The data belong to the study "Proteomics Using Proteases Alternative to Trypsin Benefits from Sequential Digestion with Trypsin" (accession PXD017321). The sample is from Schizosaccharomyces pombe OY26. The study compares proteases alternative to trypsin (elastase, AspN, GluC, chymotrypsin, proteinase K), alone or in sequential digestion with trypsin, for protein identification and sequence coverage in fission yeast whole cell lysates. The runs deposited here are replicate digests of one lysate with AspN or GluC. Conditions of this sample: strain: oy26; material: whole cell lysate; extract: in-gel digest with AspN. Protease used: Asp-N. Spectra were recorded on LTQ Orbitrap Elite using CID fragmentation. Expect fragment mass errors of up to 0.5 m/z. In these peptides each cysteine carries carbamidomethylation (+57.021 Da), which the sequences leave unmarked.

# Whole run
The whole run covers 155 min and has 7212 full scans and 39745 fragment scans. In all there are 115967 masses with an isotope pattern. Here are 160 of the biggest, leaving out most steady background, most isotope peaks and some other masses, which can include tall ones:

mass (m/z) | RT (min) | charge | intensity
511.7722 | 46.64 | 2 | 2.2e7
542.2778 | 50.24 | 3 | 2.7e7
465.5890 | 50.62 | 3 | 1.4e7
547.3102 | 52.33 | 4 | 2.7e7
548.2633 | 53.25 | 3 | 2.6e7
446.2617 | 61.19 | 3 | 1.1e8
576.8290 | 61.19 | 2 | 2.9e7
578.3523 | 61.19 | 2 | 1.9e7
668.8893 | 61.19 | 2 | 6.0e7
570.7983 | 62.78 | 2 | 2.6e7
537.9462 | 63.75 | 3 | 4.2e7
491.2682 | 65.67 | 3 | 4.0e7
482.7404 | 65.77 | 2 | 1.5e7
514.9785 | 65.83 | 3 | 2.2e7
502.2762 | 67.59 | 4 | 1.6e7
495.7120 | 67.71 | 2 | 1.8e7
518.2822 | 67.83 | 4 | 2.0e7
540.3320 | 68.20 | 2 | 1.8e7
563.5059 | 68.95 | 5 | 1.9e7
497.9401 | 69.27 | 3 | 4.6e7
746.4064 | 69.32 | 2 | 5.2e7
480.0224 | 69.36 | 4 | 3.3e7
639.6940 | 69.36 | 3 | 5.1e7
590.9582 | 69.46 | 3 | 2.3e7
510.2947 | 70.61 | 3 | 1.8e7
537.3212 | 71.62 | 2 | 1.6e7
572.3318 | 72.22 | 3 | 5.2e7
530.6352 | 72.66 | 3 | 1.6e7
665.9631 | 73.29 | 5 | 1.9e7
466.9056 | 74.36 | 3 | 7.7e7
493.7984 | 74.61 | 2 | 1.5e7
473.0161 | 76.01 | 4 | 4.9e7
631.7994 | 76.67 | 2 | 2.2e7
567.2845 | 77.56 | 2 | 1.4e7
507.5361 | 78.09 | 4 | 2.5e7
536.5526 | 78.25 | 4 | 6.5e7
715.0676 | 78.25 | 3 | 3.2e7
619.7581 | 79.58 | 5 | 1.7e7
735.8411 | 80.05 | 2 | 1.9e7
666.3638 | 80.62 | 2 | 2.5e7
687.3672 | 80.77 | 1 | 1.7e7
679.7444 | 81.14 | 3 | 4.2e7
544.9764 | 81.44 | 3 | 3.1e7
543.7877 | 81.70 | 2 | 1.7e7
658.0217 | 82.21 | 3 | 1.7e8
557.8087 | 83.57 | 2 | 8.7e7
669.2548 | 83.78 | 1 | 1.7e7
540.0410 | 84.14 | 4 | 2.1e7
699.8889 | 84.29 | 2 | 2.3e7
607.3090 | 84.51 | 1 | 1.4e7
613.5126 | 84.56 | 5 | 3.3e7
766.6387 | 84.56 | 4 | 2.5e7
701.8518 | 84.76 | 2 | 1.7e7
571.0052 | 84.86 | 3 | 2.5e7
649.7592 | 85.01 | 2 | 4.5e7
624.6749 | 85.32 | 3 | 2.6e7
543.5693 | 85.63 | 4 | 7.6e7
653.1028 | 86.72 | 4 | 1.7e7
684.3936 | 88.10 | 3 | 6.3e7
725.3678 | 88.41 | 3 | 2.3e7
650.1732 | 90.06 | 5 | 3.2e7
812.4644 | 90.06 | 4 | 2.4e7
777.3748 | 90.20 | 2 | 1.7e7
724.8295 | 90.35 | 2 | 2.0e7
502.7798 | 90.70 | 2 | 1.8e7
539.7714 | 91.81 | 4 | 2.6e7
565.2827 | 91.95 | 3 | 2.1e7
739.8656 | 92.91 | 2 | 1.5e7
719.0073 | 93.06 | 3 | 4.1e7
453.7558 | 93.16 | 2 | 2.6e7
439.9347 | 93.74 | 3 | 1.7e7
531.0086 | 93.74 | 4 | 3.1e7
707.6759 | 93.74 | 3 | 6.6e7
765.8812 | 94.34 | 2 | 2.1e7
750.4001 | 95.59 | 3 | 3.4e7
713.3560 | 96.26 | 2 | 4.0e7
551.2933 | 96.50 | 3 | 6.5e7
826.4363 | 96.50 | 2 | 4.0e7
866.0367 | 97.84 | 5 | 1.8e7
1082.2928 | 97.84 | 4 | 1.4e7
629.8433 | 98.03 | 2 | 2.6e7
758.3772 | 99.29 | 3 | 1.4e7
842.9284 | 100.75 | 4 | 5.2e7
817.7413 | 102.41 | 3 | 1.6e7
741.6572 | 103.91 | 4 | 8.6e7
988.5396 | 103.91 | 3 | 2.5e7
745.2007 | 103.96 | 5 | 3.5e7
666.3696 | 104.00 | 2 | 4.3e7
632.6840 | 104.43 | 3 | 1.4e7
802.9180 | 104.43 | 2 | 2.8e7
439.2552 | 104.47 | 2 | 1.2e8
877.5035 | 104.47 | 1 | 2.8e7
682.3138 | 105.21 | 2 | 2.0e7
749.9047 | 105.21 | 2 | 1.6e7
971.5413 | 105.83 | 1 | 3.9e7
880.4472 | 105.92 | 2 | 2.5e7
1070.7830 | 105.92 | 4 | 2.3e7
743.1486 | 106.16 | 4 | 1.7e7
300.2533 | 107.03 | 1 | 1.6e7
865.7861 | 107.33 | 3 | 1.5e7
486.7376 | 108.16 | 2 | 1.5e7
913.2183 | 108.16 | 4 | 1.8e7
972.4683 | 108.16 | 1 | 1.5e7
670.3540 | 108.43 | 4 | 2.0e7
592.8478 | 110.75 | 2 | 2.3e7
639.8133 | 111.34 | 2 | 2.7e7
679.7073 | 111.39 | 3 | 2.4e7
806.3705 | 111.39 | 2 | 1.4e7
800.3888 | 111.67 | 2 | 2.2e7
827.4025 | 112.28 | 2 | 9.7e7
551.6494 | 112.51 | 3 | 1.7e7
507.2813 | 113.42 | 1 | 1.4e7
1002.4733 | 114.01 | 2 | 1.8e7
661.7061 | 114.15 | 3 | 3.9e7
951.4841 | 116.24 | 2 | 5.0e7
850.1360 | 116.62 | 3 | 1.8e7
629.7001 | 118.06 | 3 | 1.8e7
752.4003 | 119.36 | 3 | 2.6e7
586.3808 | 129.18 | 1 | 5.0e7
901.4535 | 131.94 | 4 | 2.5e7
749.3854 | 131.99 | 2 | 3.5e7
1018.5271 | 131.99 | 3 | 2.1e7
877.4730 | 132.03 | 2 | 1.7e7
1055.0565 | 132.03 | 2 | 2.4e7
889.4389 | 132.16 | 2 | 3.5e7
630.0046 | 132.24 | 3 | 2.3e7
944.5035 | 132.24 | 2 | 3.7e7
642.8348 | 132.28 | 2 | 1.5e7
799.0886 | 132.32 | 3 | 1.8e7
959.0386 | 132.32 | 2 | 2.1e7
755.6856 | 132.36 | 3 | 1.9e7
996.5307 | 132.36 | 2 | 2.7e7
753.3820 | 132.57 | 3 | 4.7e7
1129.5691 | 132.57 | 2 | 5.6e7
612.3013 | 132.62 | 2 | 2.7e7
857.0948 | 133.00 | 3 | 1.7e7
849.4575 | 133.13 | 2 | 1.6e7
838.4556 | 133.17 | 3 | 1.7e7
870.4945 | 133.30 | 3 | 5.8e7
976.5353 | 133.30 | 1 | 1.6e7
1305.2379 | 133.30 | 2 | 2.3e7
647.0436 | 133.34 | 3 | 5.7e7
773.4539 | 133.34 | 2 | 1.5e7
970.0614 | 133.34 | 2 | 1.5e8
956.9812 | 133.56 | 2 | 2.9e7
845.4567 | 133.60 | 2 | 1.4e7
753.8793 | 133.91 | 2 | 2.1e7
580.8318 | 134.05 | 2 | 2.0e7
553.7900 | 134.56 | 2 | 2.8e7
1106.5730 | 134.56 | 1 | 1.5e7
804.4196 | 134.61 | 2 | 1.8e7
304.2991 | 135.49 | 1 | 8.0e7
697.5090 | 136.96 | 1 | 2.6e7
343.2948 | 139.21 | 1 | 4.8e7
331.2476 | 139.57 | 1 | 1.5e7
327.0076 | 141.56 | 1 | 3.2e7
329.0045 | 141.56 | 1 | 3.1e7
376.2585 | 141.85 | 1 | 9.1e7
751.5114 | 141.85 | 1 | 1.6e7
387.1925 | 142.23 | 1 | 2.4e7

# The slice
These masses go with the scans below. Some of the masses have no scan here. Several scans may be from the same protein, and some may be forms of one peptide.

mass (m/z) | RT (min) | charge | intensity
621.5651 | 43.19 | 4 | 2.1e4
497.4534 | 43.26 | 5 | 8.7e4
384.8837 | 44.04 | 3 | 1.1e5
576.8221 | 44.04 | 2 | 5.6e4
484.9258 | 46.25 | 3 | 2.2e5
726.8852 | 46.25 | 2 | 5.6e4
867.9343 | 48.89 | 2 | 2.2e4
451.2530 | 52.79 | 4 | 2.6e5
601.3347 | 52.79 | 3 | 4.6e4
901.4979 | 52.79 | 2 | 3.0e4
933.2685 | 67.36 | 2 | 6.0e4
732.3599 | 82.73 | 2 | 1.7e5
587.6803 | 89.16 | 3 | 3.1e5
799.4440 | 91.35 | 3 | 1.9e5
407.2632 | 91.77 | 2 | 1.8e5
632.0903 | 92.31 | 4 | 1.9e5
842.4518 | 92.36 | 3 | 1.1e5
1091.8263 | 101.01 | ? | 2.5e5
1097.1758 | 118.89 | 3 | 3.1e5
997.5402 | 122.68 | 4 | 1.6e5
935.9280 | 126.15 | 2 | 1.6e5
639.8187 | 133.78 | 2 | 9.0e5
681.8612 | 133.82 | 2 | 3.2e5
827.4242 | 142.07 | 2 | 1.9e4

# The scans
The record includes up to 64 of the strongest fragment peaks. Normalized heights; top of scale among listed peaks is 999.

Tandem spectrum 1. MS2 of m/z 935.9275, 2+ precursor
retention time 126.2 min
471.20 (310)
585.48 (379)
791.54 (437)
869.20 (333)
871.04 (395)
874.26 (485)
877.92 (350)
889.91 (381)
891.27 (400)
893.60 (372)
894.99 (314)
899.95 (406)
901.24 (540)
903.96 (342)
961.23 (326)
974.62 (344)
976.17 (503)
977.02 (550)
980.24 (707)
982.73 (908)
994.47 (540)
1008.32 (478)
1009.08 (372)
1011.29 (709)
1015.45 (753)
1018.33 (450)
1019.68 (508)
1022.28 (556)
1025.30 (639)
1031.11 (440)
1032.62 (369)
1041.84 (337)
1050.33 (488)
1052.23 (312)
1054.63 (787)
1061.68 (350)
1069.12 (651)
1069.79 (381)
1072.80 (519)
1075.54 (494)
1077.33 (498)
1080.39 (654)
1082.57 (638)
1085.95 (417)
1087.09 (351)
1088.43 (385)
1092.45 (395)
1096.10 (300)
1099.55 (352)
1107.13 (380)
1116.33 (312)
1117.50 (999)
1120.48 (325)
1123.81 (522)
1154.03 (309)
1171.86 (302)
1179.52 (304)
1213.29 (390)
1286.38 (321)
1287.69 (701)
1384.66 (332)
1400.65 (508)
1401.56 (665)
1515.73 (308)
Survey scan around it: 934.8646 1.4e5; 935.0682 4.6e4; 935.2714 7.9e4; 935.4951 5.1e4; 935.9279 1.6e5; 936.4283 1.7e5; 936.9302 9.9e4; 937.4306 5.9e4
Match: DQIGMFCYTGLNPQQV
Conf.: probable
Labelled peaks: 471.20 y4; 585.48 y5; 1015.45 b8; 1019.68 y9; 1179.52 y10; 1400.65 b12

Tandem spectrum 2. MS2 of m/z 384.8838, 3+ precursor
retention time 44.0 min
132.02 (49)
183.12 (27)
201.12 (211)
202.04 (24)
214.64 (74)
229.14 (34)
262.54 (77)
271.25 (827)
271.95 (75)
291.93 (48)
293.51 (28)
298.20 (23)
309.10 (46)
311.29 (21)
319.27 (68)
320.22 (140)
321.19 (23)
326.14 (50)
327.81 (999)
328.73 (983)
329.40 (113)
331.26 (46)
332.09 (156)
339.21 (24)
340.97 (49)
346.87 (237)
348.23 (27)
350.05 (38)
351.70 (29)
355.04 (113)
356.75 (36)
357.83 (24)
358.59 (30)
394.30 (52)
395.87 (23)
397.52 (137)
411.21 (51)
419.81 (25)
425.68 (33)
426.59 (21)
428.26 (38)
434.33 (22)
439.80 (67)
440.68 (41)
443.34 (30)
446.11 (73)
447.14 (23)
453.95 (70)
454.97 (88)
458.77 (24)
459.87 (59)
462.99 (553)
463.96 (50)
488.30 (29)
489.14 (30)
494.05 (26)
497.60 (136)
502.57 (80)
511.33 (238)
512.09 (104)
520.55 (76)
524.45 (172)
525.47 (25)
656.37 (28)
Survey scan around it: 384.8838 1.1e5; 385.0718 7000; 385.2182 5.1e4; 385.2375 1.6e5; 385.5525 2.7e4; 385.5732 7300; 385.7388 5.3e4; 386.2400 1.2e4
Match: DLHKEREIL
Conf.: probable
Labelled peaks: 132.02 y1; 201.12 a2; 229.14 b2; 346.87 y8+++; 454.97 b7++; 462.99 y7++; 502.57 b8-H2O++; 511.33 b8++

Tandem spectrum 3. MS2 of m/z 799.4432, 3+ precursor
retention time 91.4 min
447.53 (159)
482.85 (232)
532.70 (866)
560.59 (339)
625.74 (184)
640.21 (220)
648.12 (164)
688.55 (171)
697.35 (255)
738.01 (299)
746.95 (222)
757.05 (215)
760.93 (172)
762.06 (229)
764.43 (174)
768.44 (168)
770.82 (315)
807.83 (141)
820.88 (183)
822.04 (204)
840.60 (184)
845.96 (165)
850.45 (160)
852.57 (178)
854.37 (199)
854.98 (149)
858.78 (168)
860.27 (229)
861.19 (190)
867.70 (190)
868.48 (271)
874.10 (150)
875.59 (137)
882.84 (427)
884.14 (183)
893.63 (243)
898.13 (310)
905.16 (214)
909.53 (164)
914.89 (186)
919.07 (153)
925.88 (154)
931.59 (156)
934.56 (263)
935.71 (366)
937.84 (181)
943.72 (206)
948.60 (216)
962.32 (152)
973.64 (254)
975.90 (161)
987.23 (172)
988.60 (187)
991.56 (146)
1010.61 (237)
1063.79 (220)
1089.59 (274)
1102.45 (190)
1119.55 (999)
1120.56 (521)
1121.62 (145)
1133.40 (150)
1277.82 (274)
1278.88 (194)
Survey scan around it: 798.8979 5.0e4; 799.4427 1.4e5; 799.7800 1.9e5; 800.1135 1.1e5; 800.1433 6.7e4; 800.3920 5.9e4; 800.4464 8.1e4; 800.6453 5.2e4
Match: DVPVKKVLEVAVPNFKSPASASN
Conf.: possible
Labelled peaks: 560.59 y11++; 882.84 b16++; 991.56 b9-NH3; 1089.59 b10-H2O or b21++; 1119.55 y11; 1120.56 y11 isotope; 1277.82 b12; 1278.88 b12 isotope

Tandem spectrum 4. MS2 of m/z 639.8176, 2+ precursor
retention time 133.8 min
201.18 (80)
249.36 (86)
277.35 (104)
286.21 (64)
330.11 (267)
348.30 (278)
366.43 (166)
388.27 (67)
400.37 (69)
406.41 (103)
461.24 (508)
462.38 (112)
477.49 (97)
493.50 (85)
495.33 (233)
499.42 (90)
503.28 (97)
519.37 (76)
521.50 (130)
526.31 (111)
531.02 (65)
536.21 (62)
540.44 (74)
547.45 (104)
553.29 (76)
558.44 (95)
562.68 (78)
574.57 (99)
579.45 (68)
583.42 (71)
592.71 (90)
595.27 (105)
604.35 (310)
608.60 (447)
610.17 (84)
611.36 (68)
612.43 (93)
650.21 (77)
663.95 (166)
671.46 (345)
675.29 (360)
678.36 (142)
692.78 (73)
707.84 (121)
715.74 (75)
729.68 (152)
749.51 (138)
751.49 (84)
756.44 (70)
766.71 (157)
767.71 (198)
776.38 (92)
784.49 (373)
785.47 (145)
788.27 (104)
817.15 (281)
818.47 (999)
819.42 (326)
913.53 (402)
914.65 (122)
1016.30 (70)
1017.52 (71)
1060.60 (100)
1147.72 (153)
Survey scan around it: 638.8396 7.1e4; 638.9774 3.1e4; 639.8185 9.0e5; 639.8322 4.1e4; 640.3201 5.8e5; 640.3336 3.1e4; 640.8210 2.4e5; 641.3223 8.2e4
Match: DTMLPILEFEA
Conf.: confident
Labelled peaks: 201.18 y2-H2O; 330.11 b3-H2O; 348.30 b3; 366.43 y3; 461.24 b4; 462.38 b4 isotope; 495.33 y4; 540.44 b5-H2O; 558.44 b5; 608.60 y5; 671.46 b6; 756.44 a7; 784.49 b7; 785.47 b7 isotope; 818.47 y7; 819.42 y7 isotope; 913.53 b8; 914.65 b8 isotope; 1060.60 b9

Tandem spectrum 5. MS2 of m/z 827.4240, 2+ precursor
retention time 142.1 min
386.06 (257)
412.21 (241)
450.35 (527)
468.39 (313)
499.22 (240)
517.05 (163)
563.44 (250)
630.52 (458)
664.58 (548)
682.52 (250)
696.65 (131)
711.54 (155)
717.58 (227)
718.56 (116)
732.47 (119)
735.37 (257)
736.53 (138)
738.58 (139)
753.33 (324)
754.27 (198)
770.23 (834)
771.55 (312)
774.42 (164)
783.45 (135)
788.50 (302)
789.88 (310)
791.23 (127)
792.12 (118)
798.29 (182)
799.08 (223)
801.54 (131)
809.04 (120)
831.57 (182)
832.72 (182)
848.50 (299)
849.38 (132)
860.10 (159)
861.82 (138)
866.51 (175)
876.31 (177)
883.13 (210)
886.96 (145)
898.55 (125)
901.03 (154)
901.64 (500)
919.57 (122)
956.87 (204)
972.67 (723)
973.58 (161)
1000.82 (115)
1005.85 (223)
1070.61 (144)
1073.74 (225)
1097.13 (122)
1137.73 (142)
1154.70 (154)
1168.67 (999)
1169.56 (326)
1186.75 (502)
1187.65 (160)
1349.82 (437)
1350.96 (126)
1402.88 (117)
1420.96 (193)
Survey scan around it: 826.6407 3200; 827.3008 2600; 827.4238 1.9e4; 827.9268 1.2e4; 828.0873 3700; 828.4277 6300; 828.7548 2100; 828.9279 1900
Match: (ac)-METLLSALATLYANT
Conf.: confident
Labelled peaks: 450.35 y4-H2O; 468.39 y4; 563.44 y5-H2O; 630.52 b5; 682.52 y6; 717.58 b6; 718.56 b6 isotope; 753.33 y7; 754.27 y7 isotope; 788.50 b7; 866.51 y8; 901.64 b8; 972.67 b9; 973.58 b9 isotope; 1073.74 b10; 1137.73 y11; 1186.75 b11; 1187.65 b11 isotope; 1349.82 b12; 1350.96 b12 isotope; 1402.88 b13-H2O; 1420.96 b13

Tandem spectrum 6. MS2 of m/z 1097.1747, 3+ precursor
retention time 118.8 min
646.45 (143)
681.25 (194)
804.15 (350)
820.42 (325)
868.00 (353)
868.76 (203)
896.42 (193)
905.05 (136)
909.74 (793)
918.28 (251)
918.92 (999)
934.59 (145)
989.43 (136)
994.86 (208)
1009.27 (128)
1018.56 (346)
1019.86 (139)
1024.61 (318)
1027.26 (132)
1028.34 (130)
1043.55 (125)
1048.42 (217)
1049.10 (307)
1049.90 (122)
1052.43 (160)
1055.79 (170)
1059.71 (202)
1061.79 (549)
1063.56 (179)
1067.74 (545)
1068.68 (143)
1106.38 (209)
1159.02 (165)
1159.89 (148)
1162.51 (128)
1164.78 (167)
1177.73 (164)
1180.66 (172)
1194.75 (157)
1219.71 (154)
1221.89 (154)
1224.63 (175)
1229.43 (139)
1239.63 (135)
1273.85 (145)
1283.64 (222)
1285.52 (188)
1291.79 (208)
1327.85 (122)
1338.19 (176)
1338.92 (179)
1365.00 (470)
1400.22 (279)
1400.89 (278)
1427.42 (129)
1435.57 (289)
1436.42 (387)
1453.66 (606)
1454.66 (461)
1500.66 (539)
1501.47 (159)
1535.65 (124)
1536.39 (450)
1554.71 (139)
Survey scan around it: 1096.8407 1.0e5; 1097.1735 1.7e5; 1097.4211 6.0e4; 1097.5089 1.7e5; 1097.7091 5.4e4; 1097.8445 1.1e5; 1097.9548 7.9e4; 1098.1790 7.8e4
Match: DVFHAHIPN(deam)FLSVEQTPYDPEQYAAEAEA
Conf.: likely
Lower-ranked matches: DVFHAHIPNFLSVEQ(deam)TPYDPEQYAAEAEA (unlikely); DVFHAHIPNFLSVEQTPYDPEQ(deam)YAAEAEA (unlikely); DVFHAHIPNFLSVEQTPYDPEQYAAEAEA at M+1 (unlikely)
Either deamidation, or the instrument picked a heavier isotope.
Labelled peaks (top candidate): 804.15 b14++; 820.42 b7; 918.92 b16++; 1024.61 b27+++; 1049.10 b18++; 1067.74 b28+++; 1106.38 b19++; 1162.51 b10-NH3; 1219.71 b21++; 1283.64 b22++; 1365.00 b23++; 1400.89 b24++; 1435.57 y13-H2O; 1436.42 b25++; 1453.66 y13; 1454.66 y13 isotope; 1500.66 b26++; 1536.39 b27++; 1554.71 y14

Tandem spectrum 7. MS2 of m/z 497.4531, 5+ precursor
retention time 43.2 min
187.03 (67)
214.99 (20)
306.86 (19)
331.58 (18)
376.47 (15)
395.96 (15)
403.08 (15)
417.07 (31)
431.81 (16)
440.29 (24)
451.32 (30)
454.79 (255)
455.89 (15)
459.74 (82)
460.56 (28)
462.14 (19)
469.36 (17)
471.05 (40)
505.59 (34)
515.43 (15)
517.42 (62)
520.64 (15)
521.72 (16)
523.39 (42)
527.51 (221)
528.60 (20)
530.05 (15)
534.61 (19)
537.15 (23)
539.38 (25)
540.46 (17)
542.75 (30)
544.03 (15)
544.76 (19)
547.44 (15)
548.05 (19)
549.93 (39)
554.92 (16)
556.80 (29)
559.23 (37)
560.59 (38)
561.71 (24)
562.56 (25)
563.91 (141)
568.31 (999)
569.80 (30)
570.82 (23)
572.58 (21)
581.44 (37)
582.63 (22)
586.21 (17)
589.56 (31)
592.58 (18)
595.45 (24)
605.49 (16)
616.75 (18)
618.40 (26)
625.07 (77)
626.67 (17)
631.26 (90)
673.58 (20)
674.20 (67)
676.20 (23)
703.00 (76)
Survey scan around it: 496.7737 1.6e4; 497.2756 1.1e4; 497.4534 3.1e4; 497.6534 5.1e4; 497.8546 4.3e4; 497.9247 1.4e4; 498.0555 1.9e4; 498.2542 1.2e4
Match: DVYSKQRSSAISQDKERGWSR
Conf.: confident
Labelled peaks: 454.79 y11+++; 459.74 y7++; 618.40 b11++; 631.26 y16+++

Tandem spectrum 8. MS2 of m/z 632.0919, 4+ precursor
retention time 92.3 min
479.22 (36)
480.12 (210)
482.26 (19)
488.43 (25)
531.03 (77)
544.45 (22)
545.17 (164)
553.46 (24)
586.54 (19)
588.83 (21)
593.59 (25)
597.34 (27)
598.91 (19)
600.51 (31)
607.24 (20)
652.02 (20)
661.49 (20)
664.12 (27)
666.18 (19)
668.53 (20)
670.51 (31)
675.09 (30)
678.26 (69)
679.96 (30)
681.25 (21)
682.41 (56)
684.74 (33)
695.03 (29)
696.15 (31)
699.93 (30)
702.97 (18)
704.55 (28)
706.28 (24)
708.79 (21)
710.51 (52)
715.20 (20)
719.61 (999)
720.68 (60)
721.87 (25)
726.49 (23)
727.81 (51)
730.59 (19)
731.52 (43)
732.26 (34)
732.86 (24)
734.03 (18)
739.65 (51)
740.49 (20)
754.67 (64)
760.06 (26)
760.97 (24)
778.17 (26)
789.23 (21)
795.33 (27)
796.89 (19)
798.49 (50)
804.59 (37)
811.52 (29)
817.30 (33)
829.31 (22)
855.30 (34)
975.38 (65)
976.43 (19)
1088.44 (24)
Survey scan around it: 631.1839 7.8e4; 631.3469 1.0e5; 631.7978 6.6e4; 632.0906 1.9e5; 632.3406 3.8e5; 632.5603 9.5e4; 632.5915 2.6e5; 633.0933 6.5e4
Match: DKEYAPITGIPSFRVQATKLAYG
Conf.: confident
Labelled peaks: 480.12 y13+++; 545.17 b10++; 719.61 y13++; 975.38 b9; 976.43 b9 isotope

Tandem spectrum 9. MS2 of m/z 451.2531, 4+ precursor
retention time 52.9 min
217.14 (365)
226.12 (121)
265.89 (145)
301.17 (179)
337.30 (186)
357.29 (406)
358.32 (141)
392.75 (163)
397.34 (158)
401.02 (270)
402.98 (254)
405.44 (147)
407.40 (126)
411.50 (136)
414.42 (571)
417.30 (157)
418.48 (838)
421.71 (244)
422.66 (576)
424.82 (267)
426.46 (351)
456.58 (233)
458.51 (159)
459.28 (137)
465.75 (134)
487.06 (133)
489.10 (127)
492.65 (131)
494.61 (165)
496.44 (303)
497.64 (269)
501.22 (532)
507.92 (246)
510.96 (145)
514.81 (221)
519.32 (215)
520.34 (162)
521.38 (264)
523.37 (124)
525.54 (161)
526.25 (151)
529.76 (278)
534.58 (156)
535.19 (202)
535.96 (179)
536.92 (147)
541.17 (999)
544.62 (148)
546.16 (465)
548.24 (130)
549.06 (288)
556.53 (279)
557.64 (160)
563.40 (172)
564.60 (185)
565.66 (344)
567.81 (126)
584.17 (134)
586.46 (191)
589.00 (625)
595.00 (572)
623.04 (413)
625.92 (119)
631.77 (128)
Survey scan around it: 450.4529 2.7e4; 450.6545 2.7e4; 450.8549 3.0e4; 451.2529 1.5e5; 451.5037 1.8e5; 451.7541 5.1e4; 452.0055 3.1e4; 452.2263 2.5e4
Match: DKKSVDEAELTKLKPT
Conf.: confident
Labelled peaks: 217.14 y2; 501.22 y9++; 565.66 y10++; 586.46 y5; 623.04 y11++

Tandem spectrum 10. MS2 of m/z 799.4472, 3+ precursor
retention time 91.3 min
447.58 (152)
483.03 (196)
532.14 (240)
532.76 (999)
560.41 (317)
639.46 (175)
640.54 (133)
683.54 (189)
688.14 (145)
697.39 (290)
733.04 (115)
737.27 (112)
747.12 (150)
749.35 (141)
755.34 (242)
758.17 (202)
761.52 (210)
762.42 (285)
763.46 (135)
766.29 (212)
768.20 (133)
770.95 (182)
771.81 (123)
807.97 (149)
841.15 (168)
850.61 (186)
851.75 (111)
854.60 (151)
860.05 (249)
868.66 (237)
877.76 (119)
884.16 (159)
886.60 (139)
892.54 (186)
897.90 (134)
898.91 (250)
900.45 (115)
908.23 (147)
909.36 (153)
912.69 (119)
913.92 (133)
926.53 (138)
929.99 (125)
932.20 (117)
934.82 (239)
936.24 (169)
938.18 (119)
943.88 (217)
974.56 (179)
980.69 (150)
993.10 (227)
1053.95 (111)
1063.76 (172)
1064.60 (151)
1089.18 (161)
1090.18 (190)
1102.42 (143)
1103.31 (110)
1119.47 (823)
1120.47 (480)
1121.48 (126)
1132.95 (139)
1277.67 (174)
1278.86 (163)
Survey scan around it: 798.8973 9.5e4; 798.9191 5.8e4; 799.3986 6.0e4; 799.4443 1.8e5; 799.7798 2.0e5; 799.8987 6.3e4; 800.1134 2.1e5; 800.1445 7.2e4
Match: DVPVKKVLEVAVPNFKSPASASN
Conf.: confident
Labelled peaks: 560.41 y11++; 639.46 b12++ or a6; 688.14 b13++; 766.29 b7; 908.23 y9; 974.56 b18++; 1089.18 b21++; 1119.47 y11; 1120.47 y11 isotope; 1277.67 b12; 1278.86 b12 isotope

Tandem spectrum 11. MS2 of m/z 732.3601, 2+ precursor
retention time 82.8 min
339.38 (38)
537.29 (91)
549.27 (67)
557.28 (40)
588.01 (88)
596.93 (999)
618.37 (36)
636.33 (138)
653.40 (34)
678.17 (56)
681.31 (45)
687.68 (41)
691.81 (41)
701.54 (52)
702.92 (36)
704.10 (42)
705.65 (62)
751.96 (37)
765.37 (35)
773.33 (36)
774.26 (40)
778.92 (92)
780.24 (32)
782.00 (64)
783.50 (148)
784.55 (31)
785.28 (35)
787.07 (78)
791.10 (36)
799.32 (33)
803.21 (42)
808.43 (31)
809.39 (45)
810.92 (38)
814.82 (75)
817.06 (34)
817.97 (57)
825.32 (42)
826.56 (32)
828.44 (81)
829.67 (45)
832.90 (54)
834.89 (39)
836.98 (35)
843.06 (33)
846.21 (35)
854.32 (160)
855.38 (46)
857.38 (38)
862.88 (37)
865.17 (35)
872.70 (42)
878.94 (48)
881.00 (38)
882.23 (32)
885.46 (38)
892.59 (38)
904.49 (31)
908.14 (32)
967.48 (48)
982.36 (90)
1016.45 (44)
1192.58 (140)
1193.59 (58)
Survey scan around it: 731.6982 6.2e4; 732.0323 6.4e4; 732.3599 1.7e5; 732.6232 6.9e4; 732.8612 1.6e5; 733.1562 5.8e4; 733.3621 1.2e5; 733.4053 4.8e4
Match: DGVPLQAFSGSERT
Conf.: probable
Labelled peaks: 549.27 y5; 588.01 y11-H2O++; 596.93 y11++; 618.37 y6-H2O; 636.33 y6; 653.40 a7; 681.31 b7; 765.37 y7-H2O; 783.50 y7; 784.55 y7 isotope; 828.44 b8; 854.32 y8; 855.38 y8 isotope; 982.36 y9; 1192.58 y11; 1193.59 y11 isotope

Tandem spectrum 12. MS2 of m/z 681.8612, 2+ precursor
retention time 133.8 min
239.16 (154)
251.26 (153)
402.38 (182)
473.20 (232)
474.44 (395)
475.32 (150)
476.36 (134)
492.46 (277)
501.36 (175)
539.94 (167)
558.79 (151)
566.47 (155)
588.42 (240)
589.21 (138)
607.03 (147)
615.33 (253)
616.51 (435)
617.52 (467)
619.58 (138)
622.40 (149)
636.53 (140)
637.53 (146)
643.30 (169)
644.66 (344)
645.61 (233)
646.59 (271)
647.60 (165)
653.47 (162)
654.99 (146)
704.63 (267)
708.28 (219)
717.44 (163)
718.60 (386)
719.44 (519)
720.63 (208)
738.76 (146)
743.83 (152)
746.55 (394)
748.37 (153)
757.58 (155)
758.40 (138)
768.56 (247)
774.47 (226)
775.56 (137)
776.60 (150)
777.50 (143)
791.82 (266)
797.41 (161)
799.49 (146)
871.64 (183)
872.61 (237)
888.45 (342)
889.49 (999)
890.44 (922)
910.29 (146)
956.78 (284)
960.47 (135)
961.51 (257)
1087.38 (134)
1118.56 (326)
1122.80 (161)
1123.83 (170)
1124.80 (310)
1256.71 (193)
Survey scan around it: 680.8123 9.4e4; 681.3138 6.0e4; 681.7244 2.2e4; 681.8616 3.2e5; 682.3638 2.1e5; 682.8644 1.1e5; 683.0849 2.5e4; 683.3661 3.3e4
Match: DYQPISTALELL
Conf.: possible
Lower-ranked matches: KSMLKGEADRLD (unlikely)
The fragments do not clearly separate these candidates.
Labelled peaks (top candidate): 251.26 a2; 617.52 b5; 704.63 b6; 746.55 y7; 956.78 y9; 1118.56 b10

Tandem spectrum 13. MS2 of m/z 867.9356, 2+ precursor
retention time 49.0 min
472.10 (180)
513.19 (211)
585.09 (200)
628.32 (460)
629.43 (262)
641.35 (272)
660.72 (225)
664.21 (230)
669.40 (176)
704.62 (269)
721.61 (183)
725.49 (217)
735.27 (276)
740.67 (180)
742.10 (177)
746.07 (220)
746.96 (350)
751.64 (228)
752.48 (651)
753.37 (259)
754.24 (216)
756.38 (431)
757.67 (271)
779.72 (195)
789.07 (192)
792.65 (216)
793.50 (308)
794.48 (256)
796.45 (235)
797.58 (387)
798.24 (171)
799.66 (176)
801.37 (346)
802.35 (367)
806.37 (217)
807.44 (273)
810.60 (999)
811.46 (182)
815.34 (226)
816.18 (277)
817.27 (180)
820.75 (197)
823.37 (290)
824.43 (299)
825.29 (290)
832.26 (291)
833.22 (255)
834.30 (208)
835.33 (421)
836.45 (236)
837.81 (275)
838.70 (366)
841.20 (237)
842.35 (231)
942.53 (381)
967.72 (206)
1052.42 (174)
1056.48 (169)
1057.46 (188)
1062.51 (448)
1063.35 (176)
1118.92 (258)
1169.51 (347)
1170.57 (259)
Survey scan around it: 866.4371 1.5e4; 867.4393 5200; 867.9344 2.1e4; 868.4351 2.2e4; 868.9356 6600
Match: DERVQKSVNLNASSTS
Conf.: confident
Labelled peaks: 628.32 b5; 746.07 y14++; 756.38 b6; 793.50 y8; 810.60 y15++; 942.53 b8; 1056.48 b9; 1169.51 b10; 1170.57 b10 isotope

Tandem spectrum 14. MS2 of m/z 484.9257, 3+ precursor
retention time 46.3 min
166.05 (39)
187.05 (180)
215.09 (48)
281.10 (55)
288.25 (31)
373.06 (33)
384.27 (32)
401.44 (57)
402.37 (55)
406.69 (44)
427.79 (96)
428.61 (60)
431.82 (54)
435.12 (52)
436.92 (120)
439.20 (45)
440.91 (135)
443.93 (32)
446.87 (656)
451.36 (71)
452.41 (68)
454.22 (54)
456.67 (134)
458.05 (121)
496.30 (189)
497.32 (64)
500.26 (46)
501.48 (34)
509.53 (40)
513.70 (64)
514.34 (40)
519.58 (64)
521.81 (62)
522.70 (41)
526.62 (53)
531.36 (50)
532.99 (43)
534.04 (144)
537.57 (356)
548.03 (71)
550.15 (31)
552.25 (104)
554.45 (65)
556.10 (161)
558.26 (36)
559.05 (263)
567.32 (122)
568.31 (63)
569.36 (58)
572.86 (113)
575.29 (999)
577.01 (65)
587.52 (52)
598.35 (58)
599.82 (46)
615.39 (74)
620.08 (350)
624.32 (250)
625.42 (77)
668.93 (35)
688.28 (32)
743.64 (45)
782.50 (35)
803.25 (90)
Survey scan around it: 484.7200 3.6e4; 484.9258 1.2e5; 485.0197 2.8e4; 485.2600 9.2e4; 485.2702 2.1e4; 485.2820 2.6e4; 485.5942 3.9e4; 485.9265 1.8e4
Match: DVKKMNLGAGTYR
Conf.: confident
Labelled peaks: 187.05 a2; 215.09 b2; 439.20 y3; 446.87 y12+++; 496.30 y4; 497.32 y4 isotope; 556.10 y10++; 567.32 y5; 620.08 y11++; 624.32 y6; 625.42 y6 isotope

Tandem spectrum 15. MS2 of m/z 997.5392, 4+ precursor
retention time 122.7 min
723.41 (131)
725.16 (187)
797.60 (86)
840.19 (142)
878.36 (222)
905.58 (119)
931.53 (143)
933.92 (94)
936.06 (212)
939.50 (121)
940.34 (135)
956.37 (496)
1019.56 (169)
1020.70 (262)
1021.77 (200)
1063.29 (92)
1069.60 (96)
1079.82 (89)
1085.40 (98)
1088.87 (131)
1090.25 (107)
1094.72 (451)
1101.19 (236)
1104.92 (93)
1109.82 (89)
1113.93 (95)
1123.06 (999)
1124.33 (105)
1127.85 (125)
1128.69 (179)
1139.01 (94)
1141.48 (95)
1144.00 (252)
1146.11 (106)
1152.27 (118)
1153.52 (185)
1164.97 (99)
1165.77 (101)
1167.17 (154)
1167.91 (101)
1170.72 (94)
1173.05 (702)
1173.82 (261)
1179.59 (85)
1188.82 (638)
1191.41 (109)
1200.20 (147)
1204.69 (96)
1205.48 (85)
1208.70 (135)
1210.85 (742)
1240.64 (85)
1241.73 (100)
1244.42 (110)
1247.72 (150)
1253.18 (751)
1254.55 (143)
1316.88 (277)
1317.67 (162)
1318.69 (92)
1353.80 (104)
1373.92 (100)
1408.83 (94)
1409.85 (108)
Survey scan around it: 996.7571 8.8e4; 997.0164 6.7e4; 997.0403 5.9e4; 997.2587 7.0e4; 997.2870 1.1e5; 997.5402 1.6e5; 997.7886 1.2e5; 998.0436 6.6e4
Match: DLQLSENIQKAIKEMGFETMTEIQKRSIPPLLAGR at M+2
Conf.: probable
Labelled peaks: 723.41 y7; 905.58 y9-H2O or y16++; 956.37 y17++; 1020.70 y18++; 1079.82 y10 or b19-H2O++; 1123.06 y20++; 1173.05 y31+++; 1240.64 b11; 1316.88 y23++ or b23-H2O++; 1353.80 b12; 1408.83 y25++

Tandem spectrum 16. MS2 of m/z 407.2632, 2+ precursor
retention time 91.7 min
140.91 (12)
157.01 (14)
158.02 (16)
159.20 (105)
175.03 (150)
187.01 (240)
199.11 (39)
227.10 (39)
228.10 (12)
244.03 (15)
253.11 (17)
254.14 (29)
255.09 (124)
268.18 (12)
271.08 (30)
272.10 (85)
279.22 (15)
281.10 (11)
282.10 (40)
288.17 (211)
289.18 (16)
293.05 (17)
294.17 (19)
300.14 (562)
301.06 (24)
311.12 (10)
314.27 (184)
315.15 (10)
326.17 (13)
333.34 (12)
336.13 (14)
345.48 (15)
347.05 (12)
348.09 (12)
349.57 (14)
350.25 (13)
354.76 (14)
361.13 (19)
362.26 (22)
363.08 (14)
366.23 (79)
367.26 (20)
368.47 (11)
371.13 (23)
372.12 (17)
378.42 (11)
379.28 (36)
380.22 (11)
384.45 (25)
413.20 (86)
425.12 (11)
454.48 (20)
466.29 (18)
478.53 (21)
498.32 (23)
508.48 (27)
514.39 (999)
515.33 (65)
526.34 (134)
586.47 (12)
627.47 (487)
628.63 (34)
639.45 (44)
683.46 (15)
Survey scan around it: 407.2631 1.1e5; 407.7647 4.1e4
Match: DALLLIR
Conf.: probable
Lower-ranked matches: DALLLLR (unlikely)
Mass alone cannot separate the I and L versions.
Labelled peaks (top candidate): 159.20 a2; 175.03 y1; 187.01 b2; 271.08 y2-NH3; 272.10 a3; 282.10 b3-H2O; 288.17 y2; 300.14 b3; 314.27 y5++; 413.20 b4; 498.32 a5; 514.39 y4; 515.33 y4 isotope; 526.34 b5; 627.47 y5; 628.63 y5 isotope; 639.45 b6

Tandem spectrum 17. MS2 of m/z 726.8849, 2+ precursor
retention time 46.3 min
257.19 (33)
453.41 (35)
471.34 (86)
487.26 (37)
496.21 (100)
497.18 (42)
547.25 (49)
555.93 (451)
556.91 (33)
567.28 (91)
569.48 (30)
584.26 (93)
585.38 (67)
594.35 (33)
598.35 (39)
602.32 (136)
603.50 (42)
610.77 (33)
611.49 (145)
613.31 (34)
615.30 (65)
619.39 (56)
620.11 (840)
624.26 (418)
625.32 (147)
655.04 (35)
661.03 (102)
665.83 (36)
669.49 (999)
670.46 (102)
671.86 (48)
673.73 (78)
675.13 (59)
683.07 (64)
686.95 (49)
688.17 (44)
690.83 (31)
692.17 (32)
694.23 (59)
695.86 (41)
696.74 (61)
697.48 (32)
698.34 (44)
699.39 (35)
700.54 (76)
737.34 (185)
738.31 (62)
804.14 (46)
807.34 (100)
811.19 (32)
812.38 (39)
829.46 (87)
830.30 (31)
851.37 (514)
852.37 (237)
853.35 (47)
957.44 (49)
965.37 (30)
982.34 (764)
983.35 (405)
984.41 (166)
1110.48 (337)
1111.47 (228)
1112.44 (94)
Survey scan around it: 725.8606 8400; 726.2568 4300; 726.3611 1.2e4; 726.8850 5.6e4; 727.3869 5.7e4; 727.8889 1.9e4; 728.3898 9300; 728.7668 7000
Same neutral mass as scan 14, at another charge and at about the same time. The peaks in common include scan 14's y4, y5, y6, y10++ and y11++.
Match: DVKKMNLGAGTYR
Conf.: confident
Labelled peaks: 471.34 b4; 496.21 y4; 497.18 y4 isotope; 555.93 y10++; 567.28 y5; 584.26 b5-H2O; 602.32 b5; 603.50 b5 isotope; 620.11 y11++; 624.26 y6; 625.32 y6 isotope; 669.49 y12++; 698.34 b6-H2O; 737.34 y7; 738.31 y7 isotope; 812.38 b7-NH3; 829.46 b7; 830.30 b7 isotope; 851.37 y8; 852.37 y8 isotope; 957.44 b9; 965.37 y9-NH3; 982.34 y9; 983.35 y9 isotope; 1110.48 y10; 1111.47 y10 isotope

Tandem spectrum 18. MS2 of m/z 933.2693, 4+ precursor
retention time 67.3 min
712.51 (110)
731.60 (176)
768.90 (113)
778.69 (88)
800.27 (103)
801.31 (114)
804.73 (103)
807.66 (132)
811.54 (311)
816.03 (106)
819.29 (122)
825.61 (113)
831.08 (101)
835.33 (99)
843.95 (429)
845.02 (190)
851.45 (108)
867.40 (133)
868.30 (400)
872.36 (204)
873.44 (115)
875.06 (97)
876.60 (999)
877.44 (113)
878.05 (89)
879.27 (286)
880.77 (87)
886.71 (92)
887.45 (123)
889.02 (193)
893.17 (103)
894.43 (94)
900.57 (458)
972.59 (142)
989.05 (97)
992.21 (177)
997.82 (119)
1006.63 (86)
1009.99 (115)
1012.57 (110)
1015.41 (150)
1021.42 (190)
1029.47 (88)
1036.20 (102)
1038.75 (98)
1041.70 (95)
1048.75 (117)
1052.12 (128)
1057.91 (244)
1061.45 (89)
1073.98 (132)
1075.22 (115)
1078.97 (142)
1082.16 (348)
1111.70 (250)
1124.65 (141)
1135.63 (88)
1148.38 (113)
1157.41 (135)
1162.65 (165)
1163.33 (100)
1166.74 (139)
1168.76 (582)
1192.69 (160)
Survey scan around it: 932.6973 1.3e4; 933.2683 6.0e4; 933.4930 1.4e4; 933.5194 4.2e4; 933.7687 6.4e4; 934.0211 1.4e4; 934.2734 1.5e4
Match: DIQEPDRQGVMFSLVRAVIARKIMTPELYKII
Conf.: likely
Labelled peaks: 1057.91 y18++

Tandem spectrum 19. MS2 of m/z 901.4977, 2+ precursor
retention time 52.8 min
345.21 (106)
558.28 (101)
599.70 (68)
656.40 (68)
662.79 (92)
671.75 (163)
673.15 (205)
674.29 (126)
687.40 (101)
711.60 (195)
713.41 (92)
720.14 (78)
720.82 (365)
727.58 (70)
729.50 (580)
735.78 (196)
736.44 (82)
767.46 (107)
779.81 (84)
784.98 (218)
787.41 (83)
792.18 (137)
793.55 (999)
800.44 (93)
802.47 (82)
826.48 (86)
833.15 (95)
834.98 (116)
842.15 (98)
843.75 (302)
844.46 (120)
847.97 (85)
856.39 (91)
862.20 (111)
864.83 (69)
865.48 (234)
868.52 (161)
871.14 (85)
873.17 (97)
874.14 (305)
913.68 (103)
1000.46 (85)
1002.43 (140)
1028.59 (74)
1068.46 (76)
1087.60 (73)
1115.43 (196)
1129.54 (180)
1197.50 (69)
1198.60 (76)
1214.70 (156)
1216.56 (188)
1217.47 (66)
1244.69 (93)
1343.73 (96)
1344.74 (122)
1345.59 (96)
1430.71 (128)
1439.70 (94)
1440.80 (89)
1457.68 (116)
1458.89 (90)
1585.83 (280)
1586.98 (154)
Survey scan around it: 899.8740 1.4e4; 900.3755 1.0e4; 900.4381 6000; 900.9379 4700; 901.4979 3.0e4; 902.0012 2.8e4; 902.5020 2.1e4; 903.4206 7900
Match: DKKSVDEAELTKLKPT
Conf.: confident
Labelled peaks: 345.21 y3; 558.28 b5; 656.40 b6-NH3; 673.15 b6; 687.40 y6; 729.50 b13++; 779.81 y14++; 793.55 b14++; 800.44 y7; 802.47 b7; 842.15 b15++; 843.75 y15++; 856.39 b8-NH3; 1000.46 y9; 1002.43 b9; 1087.60 a10; 1115.43 b10; 1129.54 y10; 1198.60 b11-H2O; 1216.56 b11; 1217.47 b11 isotope; 1244.69 y11; 1343.73 y12; 1344.74 b12; 1345.59 b12 isotope; 1430.71 y13; 1439.70 b13-H2O; 1440.80 b13-H2O isotope; 1457.68 b13; 1585.83 b14; 1586.98 b14 isotope

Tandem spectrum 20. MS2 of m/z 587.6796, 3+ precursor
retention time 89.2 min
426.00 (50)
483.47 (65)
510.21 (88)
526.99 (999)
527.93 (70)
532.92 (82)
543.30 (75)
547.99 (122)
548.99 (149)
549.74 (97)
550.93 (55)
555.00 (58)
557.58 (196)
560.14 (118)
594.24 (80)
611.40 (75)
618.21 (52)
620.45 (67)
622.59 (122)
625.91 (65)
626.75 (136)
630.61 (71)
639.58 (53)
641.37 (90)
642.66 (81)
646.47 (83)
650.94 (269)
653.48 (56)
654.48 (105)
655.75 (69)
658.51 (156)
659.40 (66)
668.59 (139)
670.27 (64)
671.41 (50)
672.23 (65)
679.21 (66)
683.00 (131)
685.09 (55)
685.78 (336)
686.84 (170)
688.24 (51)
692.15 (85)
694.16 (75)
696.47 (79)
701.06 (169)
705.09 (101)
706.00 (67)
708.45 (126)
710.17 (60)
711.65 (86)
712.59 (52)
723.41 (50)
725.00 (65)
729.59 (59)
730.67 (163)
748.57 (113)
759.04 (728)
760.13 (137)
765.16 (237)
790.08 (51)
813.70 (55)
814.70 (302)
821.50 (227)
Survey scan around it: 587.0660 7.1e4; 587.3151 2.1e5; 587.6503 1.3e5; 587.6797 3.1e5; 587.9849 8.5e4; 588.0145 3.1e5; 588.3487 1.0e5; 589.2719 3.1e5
Match: none found

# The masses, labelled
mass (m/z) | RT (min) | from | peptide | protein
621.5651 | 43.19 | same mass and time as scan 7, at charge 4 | DVYSKQRSSAISQDKERGWSR | has1
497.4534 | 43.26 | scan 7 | DVYSKQRSSAISQDKERGWSR | has1
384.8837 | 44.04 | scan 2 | DLHKEREIL | ams1
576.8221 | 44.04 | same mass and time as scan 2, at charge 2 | DLHKEREIL | ams1
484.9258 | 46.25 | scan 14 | DVKKMNLGAGTYR | SPBC725.01
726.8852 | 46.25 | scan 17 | DVKKMNLGAGTYR | SPBC725.01
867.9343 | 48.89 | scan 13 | DERVQKSVNLNASSTS | has1
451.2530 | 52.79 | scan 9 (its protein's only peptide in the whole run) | DKKSVDEAELTKLKPT | pho88 (rests on one peptide)
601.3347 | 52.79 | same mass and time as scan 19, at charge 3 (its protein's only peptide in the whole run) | DKKSVDEAELTKLKPT | pho88 (rests on one peptide)
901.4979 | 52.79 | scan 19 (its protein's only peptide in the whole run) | DKKSVDEAELTKLKPT | pho88 (rests on one peptide)
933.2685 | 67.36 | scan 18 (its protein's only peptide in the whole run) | DIQEPDRQGVMFSLVRAVIARKIMTPELYKII (uncertain) | utp20, if the peptide is right (rests on one peptide)
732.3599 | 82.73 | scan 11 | DGVPLQAFSGSERT | ams1
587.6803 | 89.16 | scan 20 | unlabelled | -
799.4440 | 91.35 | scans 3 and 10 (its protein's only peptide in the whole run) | DVPVKKVLEVAVPNFKSPASASN | SPBC13E7.08c (rests on one peptide)
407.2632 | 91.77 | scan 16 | DALLLIR | sec8 (or a close relative)
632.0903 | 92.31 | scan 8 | DKEYAPITGIPSFRVQATKLAYG | SPBC725.01
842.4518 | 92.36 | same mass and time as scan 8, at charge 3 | DKEYAPITGIPSFRVQATKLAYG | SPBC725.01
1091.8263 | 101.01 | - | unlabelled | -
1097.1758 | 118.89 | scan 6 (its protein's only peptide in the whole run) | DVFHAHIPN(deam)FLSVEQTPYDPEQYAAEAEA (uncertain) | SPBC13E7.08c (rests on one peptide)
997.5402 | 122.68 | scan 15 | DLQLSENIQKAIKEMGFETMTEIQKRSIPPLLAGR at M+2 | has1
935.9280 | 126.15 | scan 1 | DQIGMFCYTGLNPQQV | SPBC725.01
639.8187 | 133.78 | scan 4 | DTMLPILEFEA | vma6
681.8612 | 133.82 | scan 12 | DYQPISTALELL (only a guess) | sec8, if the peptide is right
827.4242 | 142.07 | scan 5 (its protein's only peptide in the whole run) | (ac)-METLLSALATLYANT | SPBC11G11.07 (rests on one peptide)

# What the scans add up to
- Scans 1, 8, 14 and 17: 3 peptides of Aspartate aminotransferase, mitochondrial (SPBC725.01, O94320). These scans cover residues 63-75, 100-122 and 382-397 of its 437 residues.
- Scans 2 and 11: 2 peptides of Alpha-mannosidase (ams1, Q9UT61). These scans cover residues 138-151 and 742-750 of its 1077 residues.
- Scans 6 and 10: 2 peptides of Uncharacterized protein C13E7.08c (SPBC13E7.08c, Q9P6R2). These scans cover residues 64-115 of its 429 residues. Scan 3 may belong here too.
- Scans 7, 13 and 15: 3 peptides of ATP-dependent RNA helicase has1 (has1, Q09916). These scans cover residues 71-86, 93-127 and 558-578 of its 578 residues.